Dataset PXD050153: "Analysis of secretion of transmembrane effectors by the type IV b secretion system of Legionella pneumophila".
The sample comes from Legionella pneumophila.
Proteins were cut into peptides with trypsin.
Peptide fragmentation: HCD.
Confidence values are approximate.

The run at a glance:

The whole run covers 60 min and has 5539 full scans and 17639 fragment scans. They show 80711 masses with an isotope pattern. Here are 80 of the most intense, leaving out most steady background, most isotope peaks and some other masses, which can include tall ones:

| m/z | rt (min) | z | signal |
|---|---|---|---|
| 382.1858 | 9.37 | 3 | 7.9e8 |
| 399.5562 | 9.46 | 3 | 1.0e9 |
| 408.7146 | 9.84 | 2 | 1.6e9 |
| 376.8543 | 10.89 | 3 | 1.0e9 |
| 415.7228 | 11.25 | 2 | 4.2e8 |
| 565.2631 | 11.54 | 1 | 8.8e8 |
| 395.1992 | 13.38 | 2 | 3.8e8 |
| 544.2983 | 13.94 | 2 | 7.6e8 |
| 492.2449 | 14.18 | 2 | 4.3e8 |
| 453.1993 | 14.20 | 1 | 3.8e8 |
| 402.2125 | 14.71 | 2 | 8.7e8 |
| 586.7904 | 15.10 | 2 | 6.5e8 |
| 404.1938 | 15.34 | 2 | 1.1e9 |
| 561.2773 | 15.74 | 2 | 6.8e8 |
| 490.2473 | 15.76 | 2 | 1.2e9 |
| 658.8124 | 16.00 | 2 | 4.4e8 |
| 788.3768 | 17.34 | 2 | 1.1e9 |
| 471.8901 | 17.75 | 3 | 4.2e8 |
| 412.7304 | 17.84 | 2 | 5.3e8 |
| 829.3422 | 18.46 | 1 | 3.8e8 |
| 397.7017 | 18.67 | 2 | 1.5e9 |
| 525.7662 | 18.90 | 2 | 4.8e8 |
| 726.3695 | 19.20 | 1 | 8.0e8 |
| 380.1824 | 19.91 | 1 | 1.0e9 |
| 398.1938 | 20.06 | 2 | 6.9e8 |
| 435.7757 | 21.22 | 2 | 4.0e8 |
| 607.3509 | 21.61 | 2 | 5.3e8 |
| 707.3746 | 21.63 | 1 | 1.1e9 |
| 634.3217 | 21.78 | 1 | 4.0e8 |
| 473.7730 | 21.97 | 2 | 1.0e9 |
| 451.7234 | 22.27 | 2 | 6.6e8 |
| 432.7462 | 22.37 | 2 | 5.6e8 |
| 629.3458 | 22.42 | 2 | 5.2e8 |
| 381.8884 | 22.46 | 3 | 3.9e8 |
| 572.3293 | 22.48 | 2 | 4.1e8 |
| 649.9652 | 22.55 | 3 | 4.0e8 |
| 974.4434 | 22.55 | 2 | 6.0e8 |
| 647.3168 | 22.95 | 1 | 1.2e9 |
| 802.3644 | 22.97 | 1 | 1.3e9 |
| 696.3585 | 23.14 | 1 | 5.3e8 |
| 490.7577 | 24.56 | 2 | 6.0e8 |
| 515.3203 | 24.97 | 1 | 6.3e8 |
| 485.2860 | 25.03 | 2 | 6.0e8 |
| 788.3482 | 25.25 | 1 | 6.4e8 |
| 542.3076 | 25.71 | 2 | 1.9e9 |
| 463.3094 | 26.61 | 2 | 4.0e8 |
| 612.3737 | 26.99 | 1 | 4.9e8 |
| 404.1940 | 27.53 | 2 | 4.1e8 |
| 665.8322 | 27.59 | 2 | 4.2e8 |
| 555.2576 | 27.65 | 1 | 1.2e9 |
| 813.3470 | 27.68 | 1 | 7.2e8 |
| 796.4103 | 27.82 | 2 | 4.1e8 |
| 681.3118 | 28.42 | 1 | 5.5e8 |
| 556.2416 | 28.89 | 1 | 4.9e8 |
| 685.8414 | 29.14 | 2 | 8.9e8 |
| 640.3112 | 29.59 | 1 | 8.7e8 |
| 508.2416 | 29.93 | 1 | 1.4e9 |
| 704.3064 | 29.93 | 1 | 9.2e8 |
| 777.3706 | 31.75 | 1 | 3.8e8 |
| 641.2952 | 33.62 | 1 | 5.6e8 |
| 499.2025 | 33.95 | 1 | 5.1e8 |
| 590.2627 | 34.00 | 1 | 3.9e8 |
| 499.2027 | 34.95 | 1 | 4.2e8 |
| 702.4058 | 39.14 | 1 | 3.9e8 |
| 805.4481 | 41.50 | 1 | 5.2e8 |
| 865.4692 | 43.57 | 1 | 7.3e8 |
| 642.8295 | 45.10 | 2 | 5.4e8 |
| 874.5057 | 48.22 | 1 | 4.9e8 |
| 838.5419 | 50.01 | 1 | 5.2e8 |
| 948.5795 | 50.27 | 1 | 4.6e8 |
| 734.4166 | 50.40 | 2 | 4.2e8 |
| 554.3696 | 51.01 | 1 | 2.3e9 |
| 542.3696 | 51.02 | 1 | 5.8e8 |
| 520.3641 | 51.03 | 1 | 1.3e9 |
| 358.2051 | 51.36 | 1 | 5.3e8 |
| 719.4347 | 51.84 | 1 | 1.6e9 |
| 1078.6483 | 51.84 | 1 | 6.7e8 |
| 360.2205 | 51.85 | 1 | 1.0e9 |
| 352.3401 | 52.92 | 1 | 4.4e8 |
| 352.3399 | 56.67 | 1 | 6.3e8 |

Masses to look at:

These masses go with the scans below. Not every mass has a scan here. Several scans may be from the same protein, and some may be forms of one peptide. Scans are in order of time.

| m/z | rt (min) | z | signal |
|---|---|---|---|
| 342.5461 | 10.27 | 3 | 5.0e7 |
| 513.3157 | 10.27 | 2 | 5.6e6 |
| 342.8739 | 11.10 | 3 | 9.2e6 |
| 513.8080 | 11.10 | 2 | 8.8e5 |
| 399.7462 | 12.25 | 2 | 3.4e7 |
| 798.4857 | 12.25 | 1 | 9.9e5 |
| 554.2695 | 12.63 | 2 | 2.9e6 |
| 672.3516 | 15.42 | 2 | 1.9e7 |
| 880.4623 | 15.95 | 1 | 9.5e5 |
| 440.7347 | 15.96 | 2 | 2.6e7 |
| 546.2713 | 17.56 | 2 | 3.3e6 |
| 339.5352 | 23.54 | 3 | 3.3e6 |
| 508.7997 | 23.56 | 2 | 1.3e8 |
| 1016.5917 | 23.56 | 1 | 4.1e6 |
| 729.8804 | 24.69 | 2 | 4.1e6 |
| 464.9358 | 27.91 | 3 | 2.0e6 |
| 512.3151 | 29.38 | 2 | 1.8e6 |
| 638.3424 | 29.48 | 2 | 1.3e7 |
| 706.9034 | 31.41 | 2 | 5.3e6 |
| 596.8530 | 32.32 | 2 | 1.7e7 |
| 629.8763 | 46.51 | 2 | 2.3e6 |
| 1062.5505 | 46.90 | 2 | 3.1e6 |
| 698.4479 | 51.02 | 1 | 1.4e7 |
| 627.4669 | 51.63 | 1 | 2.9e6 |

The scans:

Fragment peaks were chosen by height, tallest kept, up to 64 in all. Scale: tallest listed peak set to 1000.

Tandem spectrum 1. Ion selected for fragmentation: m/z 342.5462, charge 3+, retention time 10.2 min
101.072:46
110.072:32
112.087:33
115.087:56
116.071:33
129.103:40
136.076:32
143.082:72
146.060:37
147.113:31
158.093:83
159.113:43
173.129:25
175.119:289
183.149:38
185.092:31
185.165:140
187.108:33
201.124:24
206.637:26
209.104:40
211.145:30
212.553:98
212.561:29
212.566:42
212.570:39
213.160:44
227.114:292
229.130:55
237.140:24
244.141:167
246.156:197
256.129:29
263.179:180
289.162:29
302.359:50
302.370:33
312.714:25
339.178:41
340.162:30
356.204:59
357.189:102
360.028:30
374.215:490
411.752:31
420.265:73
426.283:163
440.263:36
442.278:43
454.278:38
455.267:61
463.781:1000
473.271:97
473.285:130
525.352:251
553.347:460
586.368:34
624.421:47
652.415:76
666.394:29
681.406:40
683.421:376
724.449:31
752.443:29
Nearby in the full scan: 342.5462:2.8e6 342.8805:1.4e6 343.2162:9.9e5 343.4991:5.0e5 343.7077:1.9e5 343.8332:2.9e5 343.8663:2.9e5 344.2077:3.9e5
Assigned peaks:
  175.119 y1
  246.156 y2
  374.215 y3
  473.285 y4
  586.368 y5
  683.421 y6
  420.265 y7++
  463.781 y8++
  187.108 b2
  440.263 b4
  553.347 b5
  652.415 b6
  158.093 y1-NH3
  229.130 y2-NH3
  356.204 y3-H2O
  357.189 y3-NH3
  666.394 y6-NH3
  411.752 y7-NH3++
  455.267 y8-NH3++
  159.113 a2
  525.352 a5
  624.421 a6
  183.149 internal PI-CO
  185.165 internal IV-CO
  211.145 internal PI
  213.160 internal IV
  244.141 internal SR
  454.278 internal SRPI
  101.072 Imm-Q
  112.087 Imm-R-NH3
Potential peptides:
* VSRPIVQAR	99%

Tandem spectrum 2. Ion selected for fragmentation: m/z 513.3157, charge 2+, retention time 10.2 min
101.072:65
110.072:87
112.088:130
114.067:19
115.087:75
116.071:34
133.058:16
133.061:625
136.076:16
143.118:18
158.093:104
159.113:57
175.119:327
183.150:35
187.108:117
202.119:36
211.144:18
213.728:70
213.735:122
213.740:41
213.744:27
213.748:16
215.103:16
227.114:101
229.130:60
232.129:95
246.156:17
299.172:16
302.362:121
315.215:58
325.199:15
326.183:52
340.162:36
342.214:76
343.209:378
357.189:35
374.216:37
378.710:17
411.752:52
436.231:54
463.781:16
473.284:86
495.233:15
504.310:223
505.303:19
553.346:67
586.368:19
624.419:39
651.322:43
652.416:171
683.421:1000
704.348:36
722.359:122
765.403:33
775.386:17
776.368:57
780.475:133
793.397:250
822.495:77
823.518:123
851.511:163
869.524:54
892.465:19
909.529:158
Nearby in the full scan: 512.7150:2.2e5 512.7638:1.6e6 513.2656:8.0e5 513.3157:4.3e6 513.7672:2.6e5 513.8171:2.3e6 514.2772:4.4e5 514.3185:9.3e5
The same neutral mass as scan 1, at another charge and at about the same time. Shared peaks include scan 1's b6, y1, y2, y3, y4, y5, y6 and y8++.
Assigned peaks:
  175.119 y1
  246.156 y2
  374.216 y3
  473.284 y4
  586.368 y5
  683.421 y6
  342.214 y6++
  463.781 y8++
  187.108 b2
  343.209 b3
  553.346 b5
  652.416 b6
  780.475 b7
  851.511 b8
  158.093 y1-NH3
  229.130 y2-NH3
  357.189 y3-NH3
  822.495 y7-NH3
  411.752 y7-NH3++
  909.529 y8-NH3
  325.199 b3-H2O
  326.183 b3-NH3
  159.113 a2
  315.215 a3
  624.419 a6
  823.518 a8
  504.310 precursor-H2O++
  183.150 internal PI-CO
  211.144 internal PI
  299.172 internal VQA
  101.072 Imm-Q
  112.088 Imm-R-NH3
Potential peptides:
* VSRPIVQAR	99%

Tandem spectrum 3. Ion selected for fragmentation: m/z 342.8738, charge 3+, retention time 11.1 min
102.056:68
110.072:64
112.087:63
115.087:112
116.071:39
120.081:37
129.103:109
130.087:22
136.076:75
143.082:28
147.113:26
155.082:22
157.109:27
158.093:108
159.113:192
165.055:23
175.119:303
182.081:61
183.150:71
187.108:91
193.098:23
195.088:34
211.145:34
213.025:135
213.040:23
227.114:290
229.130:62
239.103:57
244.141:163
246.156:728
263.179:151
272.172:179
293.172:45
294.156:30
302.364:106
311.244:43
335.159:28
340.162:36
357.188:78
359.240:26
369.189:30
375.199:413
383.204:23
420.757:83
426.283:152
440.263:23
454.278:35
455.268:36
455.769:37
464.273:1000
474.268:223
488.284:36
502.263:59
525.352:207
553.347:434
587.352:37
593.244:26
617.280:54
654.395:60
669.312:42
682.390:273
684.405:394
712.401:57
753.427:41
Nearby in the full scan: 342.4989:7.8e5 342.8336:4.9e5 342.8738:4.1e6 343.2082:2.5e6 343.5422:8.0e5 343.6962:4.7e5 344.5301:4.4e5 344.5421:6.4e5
Relative to scan 2, this peptide measures about 0.98 Da heavier. Shared peaks include that scan's b2, b5, y1 and y2. Shifted by that mass, divided by the ion's charge: scan 2's y3 to 375.199, y4 to 474.268, y5 to 587.352, y6 to 684.405, y8++ to 464.273.
Assigned peaks:
  175.119 y1
  246.156 y2
  375.199 y3
  474.268 y4
  587.352 y5
  684.405 y6
  420.757 y7++
  464.273 y8++
  187.108 b2
  440.263 b4
  553.347 b5
  157.109 y1-H2O
  158.093 y1-NH3
  229.130 y2-NH3
  357.188 y3-H2O
  455.268 y8-H2O++
  159.113 a2
  525.352 a5
  183.150 internal PI-CO
  211.145 internal PI
  244.141 internal SR
  454.278 internal SRPI
  112.087 Imm-R-NH3
  455.769 y8-H2O++ isotope
Potential peptides:
* VSRPIVQ(deam)AR	99%

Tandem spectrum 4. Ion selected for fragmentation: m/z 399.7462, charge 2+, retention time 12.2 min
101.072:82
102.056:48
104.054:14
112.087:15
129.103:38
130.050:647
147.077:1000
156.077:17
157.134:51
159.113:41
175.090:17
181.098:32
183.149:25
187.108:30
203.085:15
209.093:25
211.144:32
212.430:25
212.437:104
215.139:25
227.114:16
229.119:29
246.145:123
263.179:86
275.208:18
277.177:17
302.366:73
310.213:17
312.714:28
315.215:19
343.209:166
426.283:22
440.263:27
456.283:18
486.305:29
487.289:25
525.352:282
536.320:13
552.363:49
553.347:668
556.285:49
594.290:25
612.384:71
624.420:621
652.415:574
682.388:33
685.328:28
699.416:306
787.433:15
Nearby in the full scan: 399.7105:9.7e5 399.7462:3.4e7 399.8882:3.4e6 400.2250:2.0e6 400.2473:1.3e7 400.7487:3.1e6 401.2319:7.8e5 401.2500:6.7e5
Against scan 1, the neutral mass is about 227.14 Da lighter. Shared peaks include scan 1's b2, b4, b5 and b6. Moved by the same mass: scan 1's y3 to 147.077 (y1 here), y4 to 246.145 (y2 here), y6 to 456.283 (y4 here).
Assigned peaks:
  147.077 y1
  246.145 y2
  456.283 y4
  612.384 y5
  699.416 y6
  187.108 b2
  343.209 b3
  440.263 b4
  553.347 b5
  277.177 b5++
  652.415 b6
  130.050 y1-NH3
  229.119 y2-NH3
  682.388 y6-NH3
  536.320 b5-NH3
  159.113 a2
  315.215 a3
  525.352 a5
  624.420 a6
  183.149 internal PI-CO
  211.144 internal PI
  310.213 internal PIV
  101.072 Imm-Q
  112.087 Imm-R-NH3
Potential peptides:
* VSRPIVQ	99%

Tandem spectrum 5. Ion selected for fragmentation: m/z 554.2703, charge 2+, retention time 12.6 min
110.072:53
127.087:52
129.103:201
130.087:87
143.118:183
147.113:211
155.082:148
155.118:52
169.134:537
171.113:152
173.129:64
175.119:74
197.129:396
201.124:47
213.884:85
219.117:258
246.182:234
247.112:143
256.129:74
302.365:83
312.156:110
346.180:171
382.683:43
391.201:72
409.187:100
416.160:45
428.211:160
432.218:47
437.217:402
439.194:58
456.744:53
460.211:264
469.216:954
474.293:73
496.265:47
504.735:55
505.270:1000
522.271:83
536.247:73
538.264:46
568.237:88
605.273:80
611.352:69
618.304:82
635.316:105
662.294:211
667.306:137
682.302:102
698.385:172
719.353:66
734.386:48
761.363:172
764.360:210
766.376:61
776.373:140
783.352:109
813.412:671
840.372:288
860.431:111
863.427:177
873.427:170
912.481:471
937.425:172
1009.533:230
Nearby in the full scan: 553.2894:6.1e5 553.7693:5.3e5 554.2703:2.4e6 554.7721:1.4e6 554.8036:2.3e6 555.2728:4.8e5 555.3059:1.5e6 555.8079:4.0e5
Assigned peaks:
  175.119 y1
  409.187 y3
  522.271 y4
  682.302 y5
  783.352 y6
  840.372 y7
  937.425 y8
  469.216 y8++
  504.735 y9++
  171.113 b2
  618.304 y5-CH4SO
  719.353 y6-CH4SO
  776.373 y7-CH4SO
  873.427 y8-CH4SO
  437.217 y8-CH4SO++
  460.211 y8-H2O++
  143.118 a2
  256.129 internal PGT
  416.160 internal PGTC(cam)
Potential peptides:
* VAPGTC(cam)ISM(ox)R	99%
Probable co-eluting peptide: VPVDSHVEVK, charge 2, m/z 554.81; its peaks: y1 147.113, b2 197.129, y2 246.182, y4 474.293, y5 611.352, b6 635.316, y6 698.385, b7 734.386, y7 813.412, b8 863.427, y8 912.481, y9 1009.533

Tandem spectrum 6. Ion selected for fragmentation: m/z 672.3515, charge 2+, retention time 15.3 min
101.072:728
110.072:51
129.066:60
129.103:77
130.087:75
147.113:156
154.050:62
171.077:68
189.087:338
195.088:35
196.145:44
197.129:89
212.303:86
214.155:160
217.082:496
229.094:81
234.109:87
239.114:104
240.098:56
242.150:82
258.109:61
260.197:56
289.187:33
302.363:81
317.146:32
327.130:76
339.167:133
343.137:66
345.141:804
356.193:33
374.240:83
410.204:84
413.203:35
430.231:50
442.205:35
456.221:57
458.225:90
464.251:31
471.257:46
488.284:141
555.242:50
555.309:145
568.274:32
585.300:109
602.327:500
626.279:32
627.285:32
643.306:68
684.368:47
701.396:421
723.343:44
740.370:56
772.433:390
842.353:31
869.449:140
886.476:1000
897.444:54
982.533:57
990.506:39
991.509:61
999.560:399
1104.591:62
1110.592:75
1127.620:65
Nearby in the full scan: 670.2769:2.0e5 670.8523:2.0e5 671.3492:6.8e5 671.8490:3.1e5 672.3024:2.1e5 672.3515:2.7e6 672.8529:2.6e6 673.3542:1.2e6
Assigned peaks:
  147.113 y1
  260.197 y2
  374.240 y3
  488.284 y4
  602.327 y5
  701.396 y6
  772.433 y7
  886.476 y8
  999.560 y9
  1127.620 y10
  217.082 b2
  345.141 b3
  458.225 b4
  643.306 b6
  129.103 y1-H2O
  130.087 y1-NH3
  471.257 y4-NH3
  585.300 y5-NH3
  684.368 y6-NH3
  869.449 y8-NH3
  982.533 y9-NH3
  1110.592 y10-NH3
  327.130 b3-H2O
  555.242 b5-NH3
  626.279 b6-NH3
  189.087 a2
  317.146 a3
  430.231 a4
  214.155 internal QI-CO
  229.094 internal NN
  240.098 internal EQ-H2O
  242.150 internal QI
  258.109 internal EQ
  343.137 internal NNN
  356.193 internal QIN
  442.205 internal VNNN
  456.221 internal NNNI
  101.072 Imm-Q
Potential peptides:
* SEQINAVNNNIK	99%

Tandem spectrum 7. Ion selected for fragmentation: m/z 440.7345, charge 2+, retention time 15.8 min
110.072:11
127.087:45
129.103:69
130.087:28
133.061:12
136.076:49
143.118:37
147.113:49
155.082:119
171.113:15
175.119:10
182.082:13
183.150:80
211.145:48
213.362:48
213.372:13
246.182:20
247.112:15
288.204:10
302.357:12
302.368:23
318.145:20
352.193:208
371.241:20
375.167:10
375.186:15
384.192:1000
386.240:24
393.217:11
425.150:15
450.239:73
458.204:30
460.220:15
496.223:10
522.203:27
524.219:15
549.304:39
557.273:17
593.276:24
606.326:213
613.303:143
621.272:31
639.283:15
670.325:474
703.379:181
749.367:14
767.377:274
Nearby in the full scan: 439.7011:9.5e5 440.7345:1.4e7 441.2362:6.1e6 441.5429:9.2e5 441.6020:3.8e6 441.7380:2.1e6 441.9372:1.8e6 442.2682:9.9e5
Assigned peaks:
  147.113 y1
  246.182 y2
  393.217 y3
  450.239 y4
  613.303 y5
  670.325 y6
  767.377 y7
  384.192 y7++
  211.145 b2
  129.103 y1-H2O
  130.087 y1-NH3
  386.240 y4-CH4SO
  549.304 y5-CH4SO
  606.326 y6-CH4SO
  703.379 y7-CH4SO
  352.193 y7-CH4SO++
  183.150 a2
  127.087 internal PG-CO
  155.082 internal PG
  247.112 internal M(ox)V
  318.145 internal PGY
  375.167 internal PGYG
  425.150 internal GYGM(ox)
  522.203 internal PGYGM(ox)
  621.272 internal PGYGM(ox)V
  136.076 Imm-Y
Potential peptides:
* IPGYGM(ox)VK	99%

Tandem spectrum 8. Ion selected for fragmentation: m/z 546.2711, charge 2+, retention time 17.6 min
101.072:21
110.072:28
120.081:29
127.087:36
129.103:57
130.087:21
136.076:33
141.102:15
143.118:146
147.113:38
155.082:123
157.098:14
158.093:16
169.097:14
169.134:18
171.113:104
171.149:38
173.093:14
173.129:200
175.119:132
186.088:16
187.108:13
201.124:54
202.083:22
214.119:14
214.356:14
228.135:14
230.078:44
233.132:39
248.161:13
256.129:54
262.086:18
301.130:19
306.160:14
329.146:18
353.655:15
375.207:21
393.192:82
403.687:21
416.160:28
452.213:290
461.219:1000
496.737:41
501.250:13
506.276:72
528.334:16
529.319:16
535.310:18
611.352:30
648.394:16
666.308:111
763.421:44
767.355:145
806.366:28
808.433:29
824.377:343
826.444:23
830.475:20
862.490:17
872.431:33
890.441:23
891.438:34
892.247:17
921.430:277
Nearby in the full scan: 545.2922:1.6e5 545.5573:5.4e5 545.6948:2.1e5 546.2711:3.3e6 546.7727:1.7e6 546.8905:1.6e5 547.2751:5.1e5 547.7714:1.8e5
Compared with scan 5, the neutral mass is about 16.00 Da lighter. The peaks in common include scan 5's b2 and y1. Shifted by that mass: that scan's y3 to 393.192, y4 to 506.276, y5 to 666.308, y6 to 767.355, y7 to 824.377.
Assigned peaks:
  175.119 y1
  306.160 y2
  393.192 y3
  506.276 y4
  666.308 y5
  767.355 y6
  824.377 y7
  921.430 y8
  461.219 y8++
  496.737 y9++
  171.113 b2
  158.093 y1-NH3
  806.366 y7-H2O
  403.687 y7-H2O++
  452.213 y8-H2O++
  143.118 a2
  127.087 internal PG-CO
  141.102 internal AP-CO
  155.082 internal PG
  169.097 internal AP
  173.129 internal IS-CO
  201.124 internal IS
  256.129 internal PGT
  262.086 internal TC(cam)
  416.160 internal PGTC(cam)
Potential peptides:
* VAPGTC(cam)ISMR	99%

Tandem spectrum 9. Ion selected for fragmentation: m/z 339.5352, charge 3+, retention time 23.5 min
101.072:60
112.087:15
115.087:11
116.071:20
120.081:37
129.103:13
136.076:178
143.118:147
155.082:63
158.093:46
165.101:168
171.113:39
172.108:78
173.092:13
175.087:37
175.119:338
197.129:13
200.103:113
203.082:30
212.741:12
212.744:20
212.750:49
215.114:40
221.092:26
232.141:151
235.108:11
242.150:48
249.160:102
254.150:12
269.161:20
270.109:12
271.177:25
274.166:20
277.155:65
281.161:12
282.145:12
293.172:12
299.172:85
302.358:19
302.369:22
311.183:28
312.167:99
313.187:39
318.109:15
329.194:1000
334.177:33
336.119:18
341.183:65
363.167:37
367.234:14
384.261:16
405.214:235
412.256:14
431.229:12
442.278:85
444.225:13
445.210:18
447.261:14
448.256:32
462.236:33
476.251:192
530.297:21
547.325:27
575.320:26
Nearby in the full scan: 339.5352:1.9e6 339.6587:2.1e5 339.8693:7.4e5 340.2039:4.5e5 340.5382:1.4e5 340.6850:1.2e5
Assigned peaks:
  175.119 y1
  232.141 y2
  329.194 y3
  165.101 y3++
  442.278 y4
  271.177 y5++
  277.155 b2
  405.214 b3
  476.251 b4
  575.320 b5
  158.093 y1-NH3
  215.114 y2-NH3
  311.183 y3-H2O
  312.167 y3-NH3
  249.160 a2
  448.256 a4
  547.325 a5
  143.118 internal AV-CO
  155.082 internal PG
  171.113 internal AV
  172.108 internal QA-CO
  200.103 internal QA
  242.150 internal IQ
  299.172 internal QAV
  313.187 internal IQA
  367.234 internal VIPG
  412.256 internal IQAV
  101.072 Imm-Q
  112.087 Imm-R-NH3
  136.076 Imm-Y
Potential peptides:
* YIQAVIPGR	99%

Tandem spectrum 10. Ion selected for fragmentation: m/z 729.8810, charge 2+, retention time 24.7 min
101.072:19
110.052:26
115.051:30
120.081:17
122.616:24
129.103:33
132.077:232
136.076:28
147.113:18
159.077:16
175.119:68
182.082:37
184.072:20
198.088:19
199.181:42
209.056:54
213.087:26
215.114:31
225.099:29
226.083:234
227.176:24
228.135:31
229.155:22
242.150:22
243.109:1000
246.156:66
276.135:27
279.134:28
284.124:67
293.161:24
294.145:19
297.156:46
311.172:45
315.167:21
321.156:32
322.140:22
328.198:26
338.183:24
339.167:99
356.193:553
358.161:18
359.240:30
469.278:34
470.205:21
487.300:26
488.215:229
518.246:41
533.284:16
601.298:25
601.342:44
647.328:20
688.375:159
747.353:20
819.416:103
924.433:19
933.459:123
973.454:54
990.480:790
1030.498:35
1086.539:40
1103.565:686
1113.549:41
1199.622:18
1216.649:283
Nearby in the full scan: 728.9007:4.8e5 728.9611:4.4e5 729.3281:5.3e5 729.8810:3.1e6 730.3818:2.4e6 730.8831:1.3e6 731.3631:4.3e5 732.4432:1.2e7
Assigned peaks:
  175.119 y1
  246.156 y2
  359.240 y3
  487.300 y4
  601.342 y5
  688.375 y6
  819.416 y7
  933.459 y8
  990.480 y9
  1103.565 y10
  1216.649 y11
  243.109 b2
  356.193 b3
  469.278 b4
  973.454 y9-NH3
  1086.539 y10-NH3
  1199.622 y11-NH3
  225.099 b2-H2O
  226.083 b2-NH3
  338.183 b3-H2O
  339.167 b3-NH3
  215.114 a2
  328.198 a3
  199.181 internal II-CO
  227.176 internal II
  242.150 internal QI
  101.072 Imm-Q
Potential peptides:
* NQIIGNMSNQIAR	99%

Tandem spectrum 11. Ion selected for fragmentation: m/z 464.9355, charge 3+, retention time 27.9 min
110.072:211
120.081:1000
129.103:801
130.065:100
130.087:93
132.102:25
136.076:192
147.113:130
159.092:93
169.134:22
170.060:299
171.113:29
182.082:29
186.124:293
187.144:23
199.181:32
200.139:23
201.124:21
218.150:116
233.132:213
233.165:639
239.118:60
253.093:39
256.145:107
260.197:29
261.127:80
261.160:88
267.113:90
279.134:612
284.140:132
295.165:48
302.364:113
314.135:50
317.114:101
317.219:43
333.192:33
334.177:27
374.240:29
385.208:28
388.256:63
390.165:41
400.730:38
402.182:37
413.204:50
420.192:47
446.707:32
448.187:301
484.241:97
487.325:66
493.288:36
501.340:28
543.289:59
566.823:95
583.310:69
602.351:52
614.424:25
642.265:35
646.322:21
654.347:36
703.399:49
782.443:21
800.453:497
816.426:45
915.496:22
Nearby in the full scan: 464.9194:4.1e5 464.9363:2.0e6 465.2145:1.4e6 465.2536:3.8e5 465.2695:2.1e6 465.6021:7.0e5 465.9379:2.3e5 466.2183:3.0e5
Assigned peaks:
  147.113 y1
  218.150 y2
  317.219 y3
  388.256 y4
  487.325 y5
  602.351 y6
  703.399 y7
  800.453 y8
  400.730 y8++
  493.288 y10++
  566.823 y11++
  261.160 b2
  129.103 y1-H2O
  130.087 y1-NH3
  200.139 y2-H2O
  201.124 y2-NH3
  782.443 y8-H2O
  233.165 a2
  314.135 internal PTD
  333.192 internal FGK
  385.208 internal DVAV
  413.204 internal PTDV
  484.241 internal PTDVA
  583.310 internal PTDVAV
  120.081 Imm-F
Potential peptides:
* FIFGKPTDVAVAK	99%

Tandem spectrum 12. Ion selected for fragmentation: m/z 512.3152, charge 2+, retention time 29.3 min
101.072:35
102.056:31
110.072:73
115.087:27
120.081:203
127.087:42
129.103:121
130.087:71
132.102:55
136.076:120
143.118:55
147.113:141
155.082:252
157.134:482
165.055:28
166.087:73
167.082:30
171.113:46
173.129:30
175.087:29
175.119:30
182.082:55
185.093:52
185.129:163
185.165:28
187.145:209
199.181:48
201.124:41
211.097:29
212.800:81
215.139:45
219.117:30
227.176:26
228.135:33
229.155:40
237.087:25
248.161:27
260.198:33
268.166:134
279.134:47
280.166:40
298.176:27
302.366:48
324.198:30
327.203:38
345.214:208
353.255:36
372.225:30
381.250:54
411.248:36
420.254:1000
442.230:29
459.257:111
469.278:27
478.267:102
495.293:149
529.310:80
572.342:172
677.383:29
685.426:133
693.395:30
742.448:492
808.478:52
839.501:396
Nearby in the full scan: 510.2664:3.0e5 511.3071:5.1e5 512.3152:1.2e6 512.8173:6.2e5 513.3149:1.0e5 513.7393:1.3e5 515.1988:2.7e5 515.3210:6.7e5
Assigned peaks:
  147.113 y1
  248.161 y2
  345.214 y3
  459.257 y4
  572.342 y5
  685.426 y6
  742.448 y7
  839.501 y8
  420.254 y8++
  185.129 b2
  129.103 y1-H2O
  130.087 y1-NH3
  327.203 y3-H2O
  442.230 y4-NH3
  411.248 y8-H2O++
  157.134 a2
  127.087 internal PG-CO
  143.118 internal GL-CO
  155.082 internal PG
  171.113 internal GL
  199.181 internal LL-CO
  227.176 internal LL
  228.135 internal LN
  268.166 internal LPG
  381.250 internal LPGL
  495.293 internal PGLLN
Potential peptides:
* ALPGLLNPTK	99%

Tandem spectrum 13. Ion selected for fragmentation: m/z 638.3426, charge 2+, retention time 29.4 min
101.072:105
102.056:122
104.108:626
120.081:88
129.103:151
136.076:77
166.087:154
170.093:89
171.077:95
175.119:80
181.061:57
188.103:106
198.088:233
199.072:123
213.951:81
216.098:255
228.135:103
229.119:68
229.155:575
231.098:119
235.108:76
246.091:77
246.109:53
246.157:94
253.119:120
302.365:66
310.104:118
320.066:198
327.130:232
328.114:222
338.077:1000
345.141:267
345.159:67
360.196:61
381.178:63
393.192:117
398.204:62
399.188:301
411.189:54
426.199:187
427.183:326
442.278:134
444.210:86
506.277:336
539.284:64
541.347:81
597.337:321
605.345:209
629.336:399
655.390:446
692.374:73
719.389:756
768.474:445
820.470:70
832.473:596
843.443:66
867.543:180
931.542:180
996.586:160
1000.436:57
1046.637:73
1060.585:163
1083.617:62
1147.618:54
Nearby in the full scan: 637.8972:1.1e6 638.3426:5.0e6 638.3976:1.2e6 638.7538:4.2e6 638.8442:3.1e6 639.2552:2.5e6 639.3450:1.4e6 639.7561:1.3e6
Assigned peaks:
  175.119 y1
  246.157 y2
  393.192 y3
  506.277 y4
  605.345 y5
  719.389 y6
  360.196 y6++
  832.473 y7
  931.542 y8
  1060.585 y9
  1147.618 y10
  216.098 b2
  345.141 b3
  444.210 b4
  442.278 y4-CH4SO
  541.347 y5-CH4SO
  655.390 y6-CH4SO
  768.474 y7-CH4SO
  867.543 y8-CH4SO
  996.586 y9-CH4SO
  1083.617 y10-CH4SO
  198.088 b2-H2O
  199.072 b2-NH3
  327.130 b3-H2O
  328.114 b3-NH3
  426.199 b4-H2O
  427.183 b4-NH3
  539.284 b5-H2O
  101.072 a1
  188.103 a2
  629.336 precursor-H2O++
  228.135 internal IN
  229.119 internal EV
  102.056 Imm-E
Potential peptides:
* QSEVINVLM(ox)AR	99%

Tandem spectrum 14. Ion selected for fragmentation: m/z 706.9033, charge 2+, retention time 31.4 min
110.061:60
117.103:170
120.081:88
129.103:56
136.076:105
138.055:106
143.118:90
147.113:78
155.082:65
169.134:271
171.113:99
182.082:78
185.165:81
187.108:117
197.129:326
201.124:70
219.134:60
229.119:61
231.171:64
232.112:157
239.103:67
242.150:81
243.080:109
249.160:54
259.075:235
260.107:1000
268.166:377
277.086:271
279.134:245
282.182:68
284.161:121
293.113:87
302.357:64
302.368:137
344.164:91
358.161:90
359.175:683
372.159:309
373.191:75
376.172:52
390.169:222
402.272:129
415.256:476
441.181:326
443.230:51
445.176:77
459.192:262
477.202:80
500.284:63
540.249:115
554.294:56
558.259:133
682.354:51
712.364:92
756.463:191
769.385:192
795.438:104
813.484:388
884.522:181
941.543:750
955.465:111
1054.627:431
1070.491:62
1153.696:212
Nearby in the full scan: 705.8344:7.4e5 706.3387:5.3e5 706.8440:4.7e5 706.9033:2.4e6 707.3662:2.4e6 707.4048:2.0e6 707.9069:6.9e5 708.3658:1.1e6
Assigned peaks:
  147.113 y1
  402.272 y4
  756.463 y8
  813.484 y9
  884.522 y10
  941.543 y11
  1054.627 y12
  1153.696 y13
  260.107 b2
  359.175 b3
  129.103 y1-H2O
  232.112 a2
  242.150 internal IGA
  373.191 internal C(cam)VI
Potential peptides:
* VC(cam)VIGAGPSGIAAIK	99%

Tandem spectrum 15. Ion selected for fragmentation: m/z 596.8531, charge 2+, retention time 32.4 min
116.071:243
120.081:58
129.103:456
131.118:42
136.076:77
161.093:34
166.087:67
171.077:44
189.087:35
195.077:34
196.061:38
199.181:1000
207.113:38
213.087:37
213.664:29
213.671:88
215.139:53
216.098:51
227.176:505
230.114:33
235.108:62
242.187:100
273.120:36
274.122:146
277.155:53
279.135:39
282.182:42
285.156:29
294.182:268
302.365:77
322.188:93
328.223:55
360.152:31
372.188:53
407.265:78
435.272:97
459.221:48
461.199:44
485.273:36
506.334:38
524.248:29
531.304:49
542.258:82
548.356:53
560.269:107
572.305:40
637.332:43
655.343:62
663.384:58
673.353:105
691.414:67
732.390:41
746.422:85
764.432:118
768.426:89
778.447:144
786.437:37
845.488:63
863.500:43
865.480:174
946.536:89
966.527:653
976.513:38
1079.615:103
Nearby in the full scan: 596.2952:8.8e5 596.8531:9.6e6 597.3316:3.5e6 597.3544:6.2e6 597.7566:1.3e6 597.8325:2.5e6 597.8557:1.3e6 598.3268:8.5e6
Assigned peaks:
  166.087 y1
  294.182 y2
  407.265 y3
  506.334 y4
  691.414 y6
  778.447 y7
  865.480 y8
  966.527 y9
  1079.615 y10
  227.176 b2
  328.223 b3
  786.437 b8
  277.155 y2-NH3
  531.304 y10-H2O++
  768.426 b8-H2O
  199.181 a2
  161.093 internal TS-CO
  171.077 internal TS-H2O
  189.087 internal TS
  215.139 internal LT
  242.187 internal IK
  273.120 internal SGQ
  285.156 internal GQV
  360.152 internal SSGQ
  372.188 internal SGQV
  120.081 Imm-F
Potential peptides:
* ILTSSGQVIKF	99%

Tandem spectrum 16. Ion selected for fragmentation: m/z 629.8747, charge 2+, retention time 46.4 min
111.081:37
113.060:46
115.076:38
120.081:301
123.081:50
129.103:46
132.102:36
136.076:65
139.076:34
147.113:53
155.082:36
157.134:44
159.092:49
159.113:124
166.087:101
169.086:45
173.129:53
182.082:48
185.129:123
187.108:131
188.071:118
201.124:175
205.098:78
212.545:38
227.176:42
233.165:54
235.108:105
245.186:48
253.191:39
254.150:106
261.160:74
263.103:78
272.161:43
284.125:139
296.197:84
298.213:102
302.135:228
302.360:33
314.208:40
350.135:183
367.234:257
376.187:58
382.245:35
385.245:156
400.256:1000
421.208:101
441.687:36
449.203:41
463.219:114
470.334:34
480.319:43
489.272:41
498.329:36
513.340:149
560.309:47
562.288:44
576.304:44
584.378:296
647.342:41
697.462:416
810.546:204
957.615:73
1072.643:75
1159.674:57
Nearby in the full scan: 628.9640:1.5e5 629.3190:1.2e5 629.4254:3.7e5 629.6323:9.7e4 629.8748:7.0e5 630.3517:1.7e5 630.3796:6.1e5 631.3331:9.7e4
Assigned peaks:
  147.113 y1
  400.256 y4
  513.340 y5
  584.378 y6
  697.462 y7
  810.546 y8
  957.615 y9
  1072.643 y10
  1159.674 y11
  187.108 b2
  302.135 b3
  449.203 b4
  562.288 b5
  129.103 y1-H2O
  382.245 y4-H2O
  284.125 b3-H2O
  159.113 a2
  421.208 a4
  155.082 internal PG
  157.134 internal LA-CO
  185.129 internal LA
  227.176 internal LL
  233.165 internal FL-CO
  235.108 internal DF-CO
  254.150 internal PGV
  261.160 internal FL
  263.103 internal DF
  298.213 internal LLA
  350.135 internal SDF
  367.234 internal IPGV
  376.187 internal DFL
  463.219 internal SDFL
  489.272 internal DFLL
  120.081 Imm-F
Potential peptides:
* VSDFLLAIPGVK	99%

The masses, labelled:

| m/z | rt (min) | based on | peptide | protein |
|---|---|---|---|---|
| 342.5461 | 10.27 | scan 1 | VSRPIVQAR | dotF |
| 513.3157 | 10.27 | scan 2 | VSRPIVQAR | dotF |
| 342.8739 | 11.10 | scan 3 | VSRPIVQ(deam)AR | dotF |
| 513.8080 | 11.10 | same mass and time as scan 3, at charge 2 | VSRPIVQ(deam)AR | dotF |
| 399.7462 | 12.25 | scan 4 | VSRPIVQ | dotF |
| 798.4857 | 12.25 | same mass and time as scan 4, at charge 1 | VSRPIVQ | dotF |
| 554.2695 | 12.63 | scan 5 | VAPGTC(cam)ISM(ox)R | Monooxygenase (A0A2S6F1P4) |
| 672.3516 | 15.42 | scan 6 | SEQINAVNNNIK | dotF |
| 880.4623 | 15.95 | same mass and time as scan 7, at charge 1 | IPGYGM(ox)VK | dotF |
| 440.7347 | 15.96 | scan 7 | IPGYGM(ox)VK | dotF |
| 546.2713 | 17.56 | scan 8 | VAPGTC(cam)ISMR | Monooxygenase (A0A2S6F1P4) |
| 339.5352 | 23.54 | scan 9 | YIQAVIPGR | dotF |
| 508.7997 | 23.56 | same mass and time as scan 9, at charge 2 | YIQAVIPGR | dotF |
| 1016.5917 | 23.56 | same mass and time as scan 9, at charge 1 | YIQAVIPGR | dotF |
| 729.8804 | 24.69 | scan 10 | NQIIGNMSNQIAR | dotF |
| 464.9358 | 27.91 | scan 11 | FIFGKPTDVAVAK | Monooxygenase (A0A2S6F1P4) |
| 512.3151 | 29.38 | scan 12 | ALPGLLNPTK | Calcium/sodium antiporter (A0AAN5T149) |
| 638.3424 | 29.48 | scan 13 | QSEVINVLM(ox)AR | dotF |
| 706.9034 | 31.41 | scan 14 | VC(cam)VIGAGPSGIAAIK | Monooxygenase (A0A2S6F1P4) |
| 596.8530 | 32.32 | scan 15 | ILTSSGQVIKF | dotF |
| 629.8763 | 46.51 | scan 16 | VSDFLLAIPGVK | Cation transporter (A0A2S6EVH4) |
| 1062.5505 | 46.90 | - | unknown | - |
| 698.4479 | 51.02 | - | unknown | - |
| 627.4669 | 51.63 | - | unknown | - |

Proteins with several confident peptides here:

- Scans 1, 2, 3, 4, 6, 7, 9, 10, 13 and 15: 8 peptides of DotF (dotF, O54615). These scans cover residues 146-157, 167-190, 199-207, 211-219, 238-245 and 254-264 of its 269 residues.
- Scans 5, 8, 11 and 14: 3 peptides of Monooxygenase (C3928_04825, A0A2S6F1P4). These scans cover residues 16-30, 208-217 and 226-238 of its 447 residues.